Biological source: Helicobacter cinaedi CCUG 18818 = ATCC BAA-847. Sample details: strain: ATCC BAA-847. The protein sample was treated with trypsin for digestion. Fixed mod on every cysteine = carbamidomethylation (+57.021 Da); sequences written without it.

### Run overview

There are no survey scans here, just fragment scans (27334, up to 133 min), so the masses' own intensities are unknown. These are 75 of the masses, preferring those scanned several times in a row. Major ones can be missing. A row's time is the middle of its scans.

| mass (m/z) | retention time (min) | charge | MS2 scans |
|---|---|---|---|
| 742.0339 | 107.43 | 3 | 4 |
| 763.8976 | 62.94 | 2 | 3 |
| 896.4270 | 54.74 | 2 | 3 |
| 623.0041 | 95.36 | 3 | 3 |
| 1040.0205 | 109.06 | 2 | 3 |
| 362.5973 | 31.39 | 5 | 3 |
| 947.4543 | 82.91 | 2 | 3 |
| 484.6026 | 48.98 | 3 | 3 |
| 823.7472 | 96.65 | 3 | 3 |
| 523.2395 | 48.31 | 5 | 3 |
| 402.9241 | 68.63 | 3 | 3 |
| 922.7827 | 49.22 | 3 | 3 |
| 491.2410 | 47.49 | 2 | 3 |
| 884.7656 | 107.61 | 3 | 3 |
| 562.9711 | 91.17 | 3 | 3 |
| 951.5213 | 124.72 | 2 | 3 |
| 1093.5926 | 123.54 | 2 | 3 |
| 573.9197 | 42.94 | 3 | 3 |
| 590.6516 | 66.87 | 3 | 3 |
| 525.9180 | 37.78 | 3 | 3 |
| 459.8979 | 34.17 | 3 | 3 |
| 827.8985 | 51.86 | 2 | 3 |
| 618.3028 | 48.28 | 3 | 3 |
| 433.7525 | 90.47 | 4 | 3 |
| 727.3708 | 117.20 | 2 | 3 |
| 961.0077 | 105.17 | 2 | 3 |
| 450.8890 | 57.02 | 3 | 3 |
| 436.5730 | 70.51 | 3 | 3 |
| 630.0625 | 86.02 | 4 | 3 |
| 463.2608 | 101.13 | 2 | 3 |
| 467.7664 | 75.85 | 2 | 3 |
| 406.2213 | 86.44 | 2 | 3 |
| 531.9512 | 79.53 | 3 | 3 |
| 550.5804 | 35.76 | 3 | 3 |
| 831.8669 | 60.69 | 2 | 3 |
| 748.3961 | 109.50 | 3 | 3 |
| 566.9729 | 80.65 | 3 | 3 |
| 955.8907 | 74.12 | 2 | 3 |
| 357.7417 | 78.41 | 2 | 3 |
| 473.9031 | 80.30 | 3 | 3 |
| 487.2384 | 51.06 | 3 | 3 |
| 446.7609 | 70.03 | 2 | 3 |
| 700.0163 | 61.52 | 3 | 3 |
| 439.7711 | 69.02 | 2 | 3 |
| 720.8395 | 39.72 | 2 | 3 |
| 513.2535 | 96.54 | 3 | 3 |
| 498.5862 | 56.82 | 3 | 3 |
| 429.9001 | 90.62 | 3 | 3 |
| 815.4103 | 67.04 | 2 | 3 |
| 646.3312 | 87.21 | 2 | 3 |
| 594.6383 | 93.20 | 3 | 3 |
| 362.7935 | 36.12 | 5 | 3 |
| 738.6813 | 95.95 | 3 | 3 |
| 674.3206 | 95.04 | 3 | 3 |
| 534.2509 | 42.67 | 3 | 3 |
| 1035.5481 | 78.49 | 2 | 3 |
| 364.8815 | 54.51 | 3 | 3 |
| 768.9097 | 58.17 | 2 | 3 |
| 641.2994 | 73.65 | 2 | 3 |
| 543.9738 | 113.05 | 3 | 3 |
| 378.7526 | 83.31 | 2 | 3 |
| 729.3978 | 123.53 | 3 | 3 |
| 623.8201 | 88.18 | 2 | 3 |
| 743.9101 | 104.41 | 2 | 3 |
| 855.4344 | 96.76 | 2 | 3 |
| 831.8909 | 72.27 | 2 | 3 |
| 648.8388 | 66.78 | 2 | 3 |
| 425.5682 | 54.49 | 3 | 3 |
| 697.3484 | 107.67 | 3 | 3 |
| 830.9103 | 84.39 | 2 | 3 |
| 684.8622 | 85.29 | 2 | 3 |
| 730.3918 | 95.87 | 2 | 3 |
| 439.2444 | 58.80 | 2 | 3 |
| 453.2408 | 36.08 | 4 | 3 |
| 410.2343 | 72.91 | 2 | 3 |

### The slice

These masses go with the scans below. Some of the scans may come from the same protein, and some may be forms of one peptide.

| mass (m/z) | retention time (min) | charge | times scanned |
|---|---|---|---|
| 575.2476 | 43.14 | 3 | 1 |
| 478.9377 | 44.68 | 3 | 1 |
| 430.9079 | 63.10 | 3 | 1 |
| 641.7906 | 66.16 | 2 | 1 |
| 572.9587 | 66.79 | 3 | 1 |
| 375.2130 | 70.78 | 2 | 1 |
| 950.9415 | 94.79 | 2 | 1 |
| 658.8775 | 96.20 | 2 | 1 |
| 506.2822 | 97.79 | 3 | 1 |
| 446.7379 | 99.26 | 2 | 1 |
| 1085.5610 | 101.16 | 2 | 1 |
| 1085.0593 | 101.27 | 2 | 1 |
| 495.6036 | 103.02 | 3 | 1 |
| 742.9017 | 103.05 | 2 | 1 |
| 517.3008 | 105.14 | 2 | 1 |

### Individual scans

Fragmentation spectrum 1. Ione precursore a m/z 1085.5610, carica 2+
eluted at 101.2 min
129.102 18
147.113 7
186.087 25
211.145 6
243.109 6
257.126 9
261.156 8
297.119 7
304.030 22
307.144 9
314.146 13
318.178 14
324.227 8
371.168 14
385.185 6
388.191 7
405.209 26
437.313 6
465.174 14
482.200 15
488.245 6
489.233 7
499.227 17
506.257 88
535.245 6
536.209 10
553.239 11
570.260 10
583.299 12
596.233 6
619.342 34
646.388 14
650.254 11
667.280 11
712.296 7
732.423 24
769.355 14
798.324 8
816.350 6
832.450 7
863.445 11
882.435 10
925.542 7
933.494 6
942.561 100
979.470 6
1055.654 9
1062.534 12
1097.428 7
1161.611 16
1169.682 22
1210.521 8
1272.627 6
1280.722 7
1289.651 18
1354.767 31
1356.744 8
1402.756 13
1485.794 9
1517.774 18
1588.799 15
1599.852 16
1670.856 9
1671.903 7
Possible identities: {"ANANQANMGQNLPLLITSGNK isolated at M+1": "99%"}
Ions assigned: 129.102 = y1-H2O, 147.113 = y1, 186.087 = b2, 211.145 = internal LP, 243.109 = internal NQ, 257.126 = b3, 261.156 = y2, 314.146 = internal ANQ, 318.178 = y3, 324.227 = internal LPL, 371.168 = b4, 385.185 = internal ANQA, 405.209 = y4, 437.313 = internal LPLL, 482.200 = b5-NH3, 488.245 = y5-H2O, 489.233 = y5-NH3, 499.227 = b5, 506.257 = y5, 553.239 = b6-NH3, 570.260 = b6, 619.342 = y6, 667.280 = b7-NH3, 732.423 = y7, 798.324 = b8-NH3, 925.542 = y9-NH3, 942.561 = y9, 1055.654 = y10, 1169.682 = y11, 1210.521 = b12-NH3, 1280.722 = y12-NH3, 1354.767 = y13, 1485.794 = y14, 1599.852 = y15

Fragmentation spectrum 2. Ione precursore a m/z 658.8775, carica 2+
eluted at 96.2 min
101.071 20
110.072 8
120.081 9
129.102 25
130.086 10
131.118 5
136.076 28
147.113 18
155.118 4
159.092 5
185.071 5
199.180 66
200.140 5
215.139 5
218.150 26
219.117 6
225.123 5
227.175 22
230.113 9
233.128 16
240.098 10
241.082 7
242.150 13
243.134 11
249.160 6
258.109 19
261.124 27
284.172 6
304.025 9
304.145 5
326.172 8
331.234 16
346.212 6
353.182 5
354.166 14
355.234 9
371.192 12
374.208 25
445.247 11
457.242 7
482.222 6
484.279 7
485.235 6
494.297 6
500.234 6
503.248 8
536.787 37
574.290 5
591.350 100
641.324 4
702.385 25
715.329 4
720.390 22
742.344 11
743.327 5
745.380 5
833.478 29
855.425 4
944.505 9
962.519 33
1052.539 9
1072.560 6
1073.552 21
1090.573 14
Possible identities: {"LLQEIEPYIAK": "99%"}
Ions assigned: 101.071 = imm. Q, 129.102 = y1-H2O, 130.086 = y1-NH3, 136.076 = imm. Y, 147.113 = y1, 199.180 = a2, 200.140 = y2-H2O, 215.139 = internal EI-CO, 218.150 = y2, 225.123 = internal EI-H2O, 227.175 = b2, 230.113 = internal QE-CO, 233.128 = internal PY-CO, 240.098 = internal QE-H2O, 242.150 = internal LQ, 243.134 = internal EI, 258.109 = internal QE, 261.124 = internal PY, 331.234 = y3, 353.182 = internal LQE-H2O, 355.234 = b3, 371.192 = internal LQE, 374.208 = internal PYI, 445.247 = internal PYIA, 484.279 = b4, 494.297 = y4, 500.234 = internal QEIE, 503.248 = internal IEPY, 536.787 = y9-H2O++, 591.350 = y5, 702.385 = y6-H2O, 720.390 = y6, 833.478 = y7, 944.505 = y8-H2O, 962.519 = y8, 1072.560 = y9-H2O, 1073.552 = y9-NH3, 1090.573 = y9

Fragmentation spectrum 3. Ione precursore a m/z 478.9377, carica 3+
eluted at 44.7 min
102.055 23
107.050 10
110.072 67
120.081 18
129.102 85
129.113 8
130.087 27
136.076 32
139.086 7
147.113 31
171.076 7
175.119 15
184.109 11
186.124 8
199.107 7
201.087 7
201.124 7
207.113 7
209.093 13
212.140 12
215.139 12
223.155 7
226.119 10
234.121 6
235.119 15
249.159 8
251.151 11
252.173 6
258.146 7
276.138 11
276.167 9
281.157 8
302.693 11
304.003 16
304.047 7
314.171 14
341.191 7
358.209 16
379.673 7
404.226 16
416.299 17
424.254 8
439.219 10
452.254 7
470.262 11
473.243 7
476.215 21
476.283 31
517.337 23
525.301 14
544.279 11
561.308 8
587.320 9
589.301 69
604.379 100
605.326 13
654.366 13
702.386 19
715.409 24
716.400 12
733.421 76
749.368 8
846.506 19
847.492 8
Possible identities: {"M(ox)KEALLESTLRK": "99%"}
Ions assigned: 102.055 = imm. E, 129.102 = y1-H2O, 129.113 = imm. R, 130.087 = y1-NH3, 147.113 = y1, 201.087 = internal EA, 212.140 = b2-CH4SO, 215.139 = internal TL, 258.146 = internal KE, 276.138 = b2, 302.693 = y5++, 314.171 = internal EAL, 358.209 = y6-H2O++, 416.299 = y3, 476.215 = b4, 525.301 = b5-CH4SO, 561.308 = a5, 589.301 = b5, 604.379 = y5, 702.386 = b6, 715.409 = y6-H2O, 716.400 = y6-NH3, 733.421 = y6, 846.506 = y7

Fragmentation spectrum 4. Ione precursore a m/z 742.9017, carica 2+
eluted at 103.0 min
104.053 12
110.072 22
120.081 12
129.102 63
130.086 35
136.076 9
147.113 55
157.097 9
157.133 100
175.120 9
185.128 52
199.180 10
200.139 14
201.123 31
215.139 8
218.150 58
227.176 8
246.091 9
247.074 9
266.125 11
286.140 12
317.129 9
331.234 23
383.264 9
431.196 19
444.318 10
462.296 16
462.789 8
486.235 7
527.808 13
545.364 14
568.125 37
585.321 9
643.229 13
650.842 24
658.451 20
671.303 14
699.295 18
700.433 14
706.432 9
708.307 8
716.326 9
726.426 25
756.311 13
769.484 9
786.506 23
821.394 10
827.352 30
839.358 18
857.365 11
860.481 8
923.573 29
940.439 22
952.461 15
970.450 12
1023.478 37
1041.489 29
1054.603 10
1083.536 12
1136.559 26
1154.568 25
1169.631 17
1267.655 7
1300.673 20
Possible identities: {"AIMDMHQLTLLAK": "99%"}
Ions assigned: 104.053 = imm. M, 110.072 = imm. H, 129.102 = y1-H2O, 130.086 = y1-NH3, 147.113 = y1, 157.133 = a2, 185.128 = b2, 199.180 = internal LL-CO, 200.139 = y2-H2O, 201.123 = y2-NH3, 215.139 = internal LT, 218.150 = y2, 227.176 = internal LL, 247.074 = internal MD, 266.125 = internal HQ, 331.234 = y3, 431.196 = b4, 444.318 = y4, 527.808 = y9++, 545.364 = y5, 585.321 = y10++, 650.842 = y11++, 658.451 = y6, 671.303 = a6, 699.295 = b6, 769.484 = y7-NH3, 786.506 = y7, 827.352 = b7, 923.573 = y8, 940.439 = b8, 1023.478 = b9-H2O, 1041.489 = b9, 1054.603 = y9, 1136.559 = b10-H2O, 1154.568 = b10, 1169.631 = y10, 1267.655 = b11, 1300.673 = y11

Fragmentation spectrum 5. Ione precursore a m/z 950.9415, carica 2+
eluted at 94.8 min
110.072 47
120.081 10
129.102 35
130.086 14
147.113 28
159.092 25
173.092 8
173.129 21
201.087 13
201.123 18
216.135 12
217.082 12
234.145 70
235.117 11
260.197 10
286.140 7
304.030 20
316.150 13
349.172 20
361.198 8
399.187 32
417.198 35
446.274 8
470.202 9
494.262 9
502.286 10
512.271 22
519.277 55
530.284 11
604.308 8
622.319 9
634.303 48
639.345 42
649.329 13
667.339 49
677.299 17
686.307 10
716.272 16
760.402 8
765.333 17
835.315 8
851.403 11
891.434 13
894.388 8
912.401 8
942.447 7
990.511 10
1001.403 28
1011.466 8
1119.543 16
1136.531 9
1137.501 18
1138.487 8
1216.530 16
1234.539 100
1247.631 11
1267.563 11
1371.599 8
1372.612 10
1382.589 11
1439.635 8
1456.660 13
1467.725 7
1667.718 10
Possible identities: {"SIDTLHPWGEMN(deam)GLDSK": "99%"}
Ions assigned: 110.072 = imm. H, 129.102 = y1-H2O, 130.086 = y1-NH3, 147.113 = y1, 159.092 = imm. W, 173.129 = a2, 201.123 = b2, 216.135 = y2-H2O, 217.082 = internal DT, 234.145 = y2, 235.117 = internal HP, 286.140 = internal N(deam)GL, 316.150 = b3, 349.172 = y3, 399.187 = b4-H2O, 417.198 = b4, 470.202 = internal PWGE, 502.286 = a5, 512.271 = b5-H2O, 519.277 = y5, 530.284 = b5, 634.303 = y6, 639.345 = a6, 649.329 = b6-H2O, 667.339 = b6, 677.299 = y12-H2O++, 686.307 = y12++, 716.272 = internal PWGEMN(deam), 894.388 = y8, 1136.531 = b10, 1137.501 = y10, 1216.530 = y11-H2O, 1234.539 = y11, 1267.563 = b11, 1371.599 = y12, 1372.612 = y12 13C, 1382.589 = b12, 1439.635 = b13, 1667.718 = b15

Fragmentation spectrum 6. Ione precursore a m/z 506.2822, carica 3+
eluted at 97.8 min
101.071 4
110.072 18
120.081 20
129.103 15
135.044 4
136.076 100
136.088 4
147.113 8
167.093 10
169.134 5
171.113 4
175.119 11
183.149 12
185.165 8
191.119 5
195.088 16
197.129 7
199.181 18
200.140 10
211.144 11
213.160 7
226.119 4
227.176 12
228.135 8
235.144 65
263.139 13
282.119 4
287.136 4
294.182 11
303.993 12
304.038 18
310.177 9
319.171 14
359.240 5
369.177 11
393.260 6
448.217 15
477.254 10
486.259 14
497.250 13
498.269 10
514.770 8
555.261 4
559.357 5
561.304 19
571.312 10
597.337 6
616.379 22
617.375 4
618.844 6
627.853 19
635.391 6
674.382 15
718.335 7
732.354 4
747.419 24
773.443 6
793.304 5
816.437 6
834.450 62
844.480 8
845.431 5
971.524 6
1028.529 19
Possible identities: {"YVLLGHSMGSLLAR": "99%"}
Ions assigned: 110.072 = imm. H, 136.076 = imm. Y, 167.093 = internal GH-CO, 171.113 = internal LG, 175.119 = y1, 185.165 = internal VL-CO, 195.088 = internal GH, 199.181 = internal LL-CO, 213.160 = internal VL, 227.176 = internal LL, 235.144 = a2, 263.139 = b2, 282.119 = internal GHS, 359.240 = y3, 477.254 = y9-H2O++, 486.259 = y9++, 514.770 = y10++, 559.357 = y5, 571.312 = y11++, 616.379 = y6, 618.844 = y12-H2O++, 627.853 = y12++, 747.419 = y7, 816.437 = y8-H2O, 834.450 = y8, 1028.529 = y10

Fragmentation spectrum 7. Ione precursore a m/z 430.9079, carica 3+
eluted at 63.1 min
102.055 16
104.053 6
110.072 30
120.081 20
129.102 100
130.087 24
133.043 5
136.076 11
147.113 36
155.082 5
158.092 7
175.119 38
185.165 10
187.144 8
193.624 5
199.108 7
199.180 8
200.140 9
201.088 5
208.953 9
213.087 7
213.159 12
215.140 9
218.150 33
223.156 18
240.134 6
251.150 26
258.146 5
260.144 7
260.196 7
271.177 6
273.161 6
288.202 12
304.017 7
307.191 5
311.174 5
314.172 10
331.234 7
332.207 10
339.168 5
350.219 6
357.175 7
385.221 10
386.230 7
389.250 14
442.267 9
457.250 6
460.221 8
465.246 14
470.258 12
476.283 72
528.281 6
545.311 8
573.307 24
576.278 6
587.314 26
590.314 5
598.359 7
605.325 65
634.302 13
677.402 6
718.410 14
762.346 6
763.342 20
Possible identities: {"MKEALLESTLR": "98%"}
Ions assigned: 102.055 = imm. E, 104.053 = imm. M, 158.092 = y1-NH3, 175.119 = y1, 260.144 = b2, 271.177 = y2-NH3, 288.202 = y2, 314.172 = internal EAL, 389.250 = y3, 442.267 = internal KEAL, 460.221 = b4, 476.283 = y4, 545.311 = a5, 573.307 = b5, 587.314 = y5-H2O, 605.325 = y5, 718.410 = y6

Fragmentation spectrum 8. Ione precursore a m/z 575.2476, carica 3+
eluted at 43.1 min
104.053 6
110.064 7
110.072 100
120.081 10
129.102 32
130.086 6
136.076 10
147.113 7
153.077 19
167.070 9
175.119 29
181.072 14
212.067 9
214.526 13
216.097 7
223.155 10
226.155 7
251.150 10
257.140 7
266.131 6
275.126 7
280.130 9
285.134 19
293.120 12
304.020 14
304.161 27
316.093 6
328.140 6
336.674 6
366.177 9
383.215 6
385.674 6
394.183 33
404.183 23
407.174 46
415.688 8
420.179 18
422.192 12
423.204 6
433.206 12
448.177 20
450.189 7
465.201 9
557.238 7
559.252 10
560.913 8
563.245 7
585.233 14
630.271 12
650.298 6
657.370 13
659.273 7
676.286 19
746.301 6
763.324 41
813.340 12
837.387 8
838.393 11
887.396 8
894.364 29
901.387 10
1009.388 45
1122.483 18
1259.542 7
Possible identities: unidentified

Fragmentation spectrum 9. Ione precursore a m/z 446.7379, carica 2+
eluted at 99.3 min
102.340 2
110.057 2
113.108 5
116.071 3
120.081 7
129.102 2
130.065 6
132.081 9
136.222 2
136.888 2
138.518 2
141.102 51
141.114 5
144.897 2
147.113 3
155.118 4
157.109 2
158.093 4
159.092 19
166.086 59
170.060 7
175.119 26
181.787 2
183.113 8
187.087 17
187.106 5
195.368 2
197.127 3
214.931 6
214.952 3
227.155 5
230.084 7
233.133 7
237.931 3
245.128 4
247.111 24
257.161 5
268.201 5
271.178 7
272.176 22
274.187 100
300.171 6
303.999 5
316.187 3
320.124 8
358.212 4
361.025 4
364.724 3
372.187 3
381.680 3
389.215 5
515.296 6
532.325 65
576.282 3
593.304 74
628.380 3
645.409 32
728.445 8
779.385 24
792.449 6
Possible identities: {"LWGFDVR": "99%"}
Ions assigned: 120.081 = imm. F, 157.109 = y1-H2O, 158.093 = y1-NH3, 159.092 = imm. W, 175.119 = y1, 257.161 = y2-NH3, 272.176 = a2, 274.187 = y2, 300.171 = b2, 320.124 = internal GFD, 372.187 = y3-NH3, 381.680 = y6-NH3++, 389.215 = y3, 576.282 = y5-NH3, 593.304 = y5, 779.385 = y6

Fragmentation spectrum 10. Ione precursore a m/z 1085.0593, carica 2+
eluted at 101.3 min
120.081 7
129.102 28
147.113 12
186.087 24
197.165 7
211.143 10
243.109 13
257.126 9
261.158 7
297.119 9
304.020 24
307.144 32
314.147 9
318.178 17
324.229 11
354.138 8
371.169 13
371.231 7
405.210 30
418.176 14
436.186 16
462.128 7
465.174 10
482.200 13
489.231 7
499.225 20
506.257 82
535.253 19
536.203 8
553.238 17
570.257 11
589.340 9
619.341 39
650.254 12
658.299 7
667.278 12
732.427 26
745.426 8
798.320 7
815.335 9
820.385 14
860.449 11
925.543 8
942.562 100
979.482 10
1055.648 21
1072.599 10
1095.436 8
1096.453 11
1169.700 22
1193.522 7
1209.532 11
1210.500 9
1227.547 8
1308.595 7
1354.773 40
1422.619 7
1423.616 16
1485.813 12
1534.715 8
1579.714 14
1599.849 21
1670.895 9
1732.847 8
Possible identities: {"ANANQANMGQNLPLLITSGNK": "99%"}
Ions assigned: 129.102 = y1-H2O, 147.113 = y1, 186.087 = b2, 211.143 = internal LP, 243.109 = internal NQ, 257.126 = b3, 261.158 = y2, 314.147 = internal ANQ, 318.178 = y3, 324.229 = internal LPL, 354.138 = b4-NH3, 371.169 = b4, 405.210 = y4, 482.200 = b5-NH3, 489.231 = y5-NH3, 499.225 = b5, 506.257 = y5, 553.238 = b6-NH3, 570.257 = b6, 619.341 = y6, 667.278 = b7-NH3, 732.427 = y7, 798.320 = b8-NH3, 925.543 = y9-NH3, 942.562 = y9, 1055.648 = y10, 1096.453 = b11-H2O, 1169.700 = y11, 1209.532 = b12-H2O, 1227.547 = b12, 1354.773 = y13, 1485.813 = y14, 1599.849 = y15, 1670.895 = y16

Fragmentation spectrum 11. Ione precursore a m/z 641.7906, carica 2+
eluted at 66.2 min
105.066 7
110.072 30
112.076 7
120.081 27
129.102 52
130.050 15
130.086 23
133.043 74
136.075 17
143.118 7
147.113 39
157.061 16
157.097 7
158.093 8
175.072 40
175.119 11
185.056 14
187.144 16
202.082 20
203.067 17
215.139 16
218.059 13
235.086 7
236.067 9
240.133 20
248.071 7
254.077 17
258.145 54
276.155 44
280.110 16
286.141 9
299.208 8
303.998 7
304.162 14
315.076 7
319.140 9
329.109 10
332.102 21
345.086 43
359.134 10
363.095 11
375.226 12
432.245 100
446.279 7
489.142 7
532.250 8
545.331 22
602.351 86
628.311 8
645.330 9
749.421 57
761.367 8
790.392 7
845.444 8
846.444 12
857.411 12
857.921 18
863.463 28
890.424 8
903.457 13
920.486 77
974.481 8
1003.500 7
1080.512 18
Possible identities: {"DSCGNFGIGVEK": "99%"}
Ions assigned: 120.081 = imm. F, 129.102 = y1-H2O, 130.086 = y1-NH3, 133.043 = imm. C(cam), 147.113 = y1, 157.097 = internal GV, 175.072 = a2, 185.056 = b2-H2O, 203.067 = b2, 218.059 = internal CG, 248.071 = internal SC, 258.145 = y2-H2O, 276.155 = y2, 286.141 = internal GVE, 319.140 = internal GNF, 332.102 = internal CGN, 345.086 = b3-H2O, 363.095 = b3, 375.226 = y3, 432.245 = y4, 532.250 = y10-NH3++, 545.331 = y5, 602.351 = y6, 749.421 = y7, 845.444 = y8-H2O, 846.444 = y8-NH3, 863.463 = y8, 903.457 = y9-NH3, 920.486 = y9, 1080.512 = y10

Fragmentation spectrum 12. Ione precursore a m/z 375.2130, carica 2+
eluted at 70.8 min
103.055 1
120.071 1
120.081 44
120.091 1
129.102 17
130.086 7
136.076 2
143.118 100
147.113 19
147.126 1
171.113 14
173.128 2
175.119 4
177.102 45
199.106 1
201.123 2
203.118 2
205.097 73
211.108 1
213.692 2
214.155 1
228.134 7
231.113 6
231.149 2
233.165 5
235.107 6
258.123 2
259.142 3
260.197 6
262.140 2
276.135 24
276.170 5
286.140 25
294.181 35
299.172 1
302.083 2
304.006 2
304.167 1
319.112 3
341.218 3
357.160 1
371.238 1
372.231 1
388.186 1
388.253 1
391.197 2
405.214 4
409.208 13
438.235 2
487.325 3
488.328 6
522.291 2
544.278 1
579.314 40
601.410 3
Possible identities: {"GIGIDFK": "99%"}
Ions assigned: 120.081 = imm. F, 129.102 = y1-H2O, 130.086 = y1-NH3, 143.118 = a2, 147.113 = y1, 171.113 = b2, 228.134 = b3, 276.170 = y2-H2O, 286.140 = internal GID, 294.181 = y2, 341.218 = b4, 391.197 = y3-H2O, 409.208 = y3, 438.235 = b5-H2O, 522.291 = y4, 579.314 = y5

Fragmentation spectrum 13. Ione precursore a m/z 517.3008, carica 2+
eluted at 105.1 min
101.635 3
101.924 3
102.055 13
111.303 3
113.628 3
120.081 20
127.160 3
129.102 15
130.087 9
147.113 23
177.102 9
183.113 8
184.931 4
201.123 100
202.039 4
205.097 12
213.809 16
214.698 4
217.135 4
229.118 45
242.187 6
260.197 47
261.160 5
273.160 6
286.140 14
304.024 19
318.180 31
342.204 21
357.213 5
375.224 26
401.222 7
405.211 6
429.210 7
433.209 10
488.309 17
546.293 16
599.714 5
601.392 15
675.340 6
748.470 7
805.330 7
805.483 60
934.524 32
Possible identities: {"VEGFLLDIK": "99%"}
Ions assigned: 102.055 = imm. E, 120.081 = imm. F, 129.102 = y1-H2O, 130.087 = y1-NH3, 147.113 = y1, 177.102 = internal GF-CO, 201.123 = a2, 205.097 = internal GF, 229.118 = b2, 242.187 = y2-H2O, 260.197 = y2, 261.160 = internal FL, 286.140 = b3, 318.180 = internal GFL, 342.204 = internal LLD, 357.213 = y3-H2O, 375.224 = y3, 405.211 = a4, 433.209 = b4, 488.309 = y4, 546.293 = b5, 601.392 = y5, 805.483 = y7, 934.524 = y8

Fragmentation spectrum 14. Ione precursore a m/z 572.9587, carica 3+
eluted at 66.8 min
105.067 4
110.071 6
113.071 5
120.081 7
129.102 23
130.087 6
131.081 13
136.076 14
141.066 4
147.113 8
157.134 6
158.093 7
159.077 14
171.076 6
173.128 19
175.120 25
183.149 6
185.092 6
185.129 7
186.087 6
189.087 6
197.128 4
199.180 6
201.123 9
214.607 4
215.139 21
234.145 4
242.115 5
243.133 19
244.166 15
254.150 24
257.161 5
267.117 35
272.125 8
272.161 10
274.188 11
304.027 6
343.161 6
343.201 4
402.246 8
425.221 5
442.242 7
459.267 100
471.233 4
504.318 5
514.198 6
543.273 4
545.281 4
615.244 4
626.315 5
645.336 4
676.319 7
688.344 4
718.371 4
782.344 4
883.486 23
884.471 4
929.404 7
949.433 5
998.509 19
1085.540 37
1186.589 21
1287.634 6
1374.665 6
Possible identities: {"TLQSLADELENENLK": "90%"}
Ions assigned: 129.102 = y1-H2O, 130.087 = y1-NH3, 147.113 = y1, 197.128 = b2-H2O, 215.139 = b2, 343.201 = b3, 1287.634 = y11, 1374.665 = y12

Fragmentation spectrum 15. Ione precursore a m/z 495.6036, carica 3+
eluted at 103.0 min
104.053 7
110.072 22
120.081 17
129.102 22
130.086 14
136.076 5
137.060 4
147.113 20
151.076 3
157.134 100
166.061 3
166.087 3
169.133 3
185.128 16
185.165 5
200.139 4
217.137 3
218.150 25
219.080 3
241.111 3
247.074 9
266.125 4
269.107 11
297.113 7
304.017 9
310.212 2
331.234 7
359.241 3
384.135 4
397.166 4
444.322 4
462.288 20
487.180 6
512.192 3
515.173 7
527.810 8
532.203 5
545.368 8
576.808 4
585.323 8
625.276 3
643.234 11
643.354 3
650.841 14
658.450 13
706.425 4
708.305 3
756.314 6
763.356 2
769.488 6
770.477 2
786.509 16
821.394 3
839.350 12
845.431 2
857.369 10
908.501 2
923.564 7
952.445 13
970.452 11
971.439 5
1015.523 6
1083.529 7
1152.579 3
The same neutral mass as scan 4, in a different charge state and at about the same time. Recurring here: scan 4's y4, y5, y6, y7, y8, y9++, y10++ and y11++.
Possible identities: {"AIMDMHQLTLLAK": "99%"}
Ions assigned: 104.053 = imm. M, 110.072 = imm. H, 129.102 = y1-H2O, 130.086 = y1-NH3, 147.113 = y1, 157.134 = a2, 185.128 = b2, 200.139 = y2-H2O, 218.150 = y2, 219.080 = internal MD-CO, 241.111 = internal MH-CO, 247.074 = internal MD, 266.125 = internal HQ, 269.107 = internal MH, 331.234 = y3, 384.135 = internal DMH, 397.166 = internal MHQ, 444.322 = y4, 462.288 = y8++, 512.192 = internal DMHQ, 515.173 = internal MDMH, 527.810 = y9++, 545.368 = y5, 576.808 = y10-NH3++, 585.323 = y10++, 650.841 = y11++, 658.450 = y6, 769.488 = y7-NH3, 786.509 = y7, 923.564 = y8

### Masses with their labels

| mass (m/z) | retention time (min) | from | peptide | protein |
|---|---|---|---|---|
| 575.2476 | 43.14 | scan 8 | unlabelled | - |
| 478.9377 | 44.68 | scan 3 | M(ox)KEALLESTLRK | Methyltransferase domain-containing protein (A0ABN0B8I5) |
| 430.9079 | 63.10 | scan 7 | MKEALLESTLR | Methyltransferase domain-containing protein (A0ABN0B8I5) |
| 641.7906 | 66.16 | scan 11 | DSCGNFGIGVEK | Alpha/beta hydrolase fold protein (A0AAI8QFM3) |
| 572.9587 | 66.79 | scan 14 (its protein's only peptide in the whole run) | TLQSLADELENENLK | Carrier domain-containing protein (A0AAI8MML6) (rests on one peptide) |
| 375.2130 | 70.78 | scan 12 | GIGIDFK | Methyltransferase domain-containing protein (A0ABN0B8I5) |
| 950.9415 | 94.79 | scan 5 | SIDTLHPWGEMN(deam)GLDSK | Alpha/beta hydrolase fold protein (A0AAI8QFM3) |
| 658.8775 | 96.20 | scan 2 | LLQEIEPYIAK | Methyltransferase domain-containing protein (A0ABN0B8I5) |
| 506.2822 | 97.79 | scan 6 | YVLLGHSMGSLLAR | Alpha/beta hydrolase fold protein (A0AAI8QFM3) |
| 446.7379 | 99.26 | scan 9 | LWGFDVR | Alpha/beta hydrolase fold protein (A0AAI8QFM3) |
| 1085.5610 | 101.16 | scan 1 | ANANQANMGQNLPLLITSGNK isolated at M+1 | Alpha/beta hydrolase fold protein (A0AAI8QFM3) |
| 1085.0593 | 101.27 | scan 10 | ANANQANMGQNLPLLITSGNK | Alpha/beta hydrolase fold protein (A0AAI8QFM3) |
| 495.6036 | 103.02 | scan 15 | AIMDMHQLTLLAK | Alpha/beta hydrolase fold protein (A0AAI8QFM3) |
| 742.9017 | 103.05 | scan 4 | AIMDMHQLTLLAK | Alpha/beta hydrolase fold protein (A0AAI8QFM3) |
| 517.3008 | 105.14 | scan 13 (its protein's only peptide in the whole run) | VEGFLLDIK | Thioesterase domain-containing protein (A0AAI8MLB0) (rests on one peptide) |

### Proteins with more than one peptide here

- Scans 1, 4, 5, 6, 9, 10, 11 and 15: 6 peptides of Alpha/beta hydrolase fold protein (HCBAA847_0504, A0AAI8QFM3). These scans cover residues 71-87, 97-109, 117-130, 244-276 and 283-289 of its 321 residues.
- Scans 2, 3, 7 and 12: 4 peptides of Methyltransferase domain-containing protein (HCCG_00338, A0ABN0B8I5). These scans cover residues 1-12 and 41-58 of its 115 residues.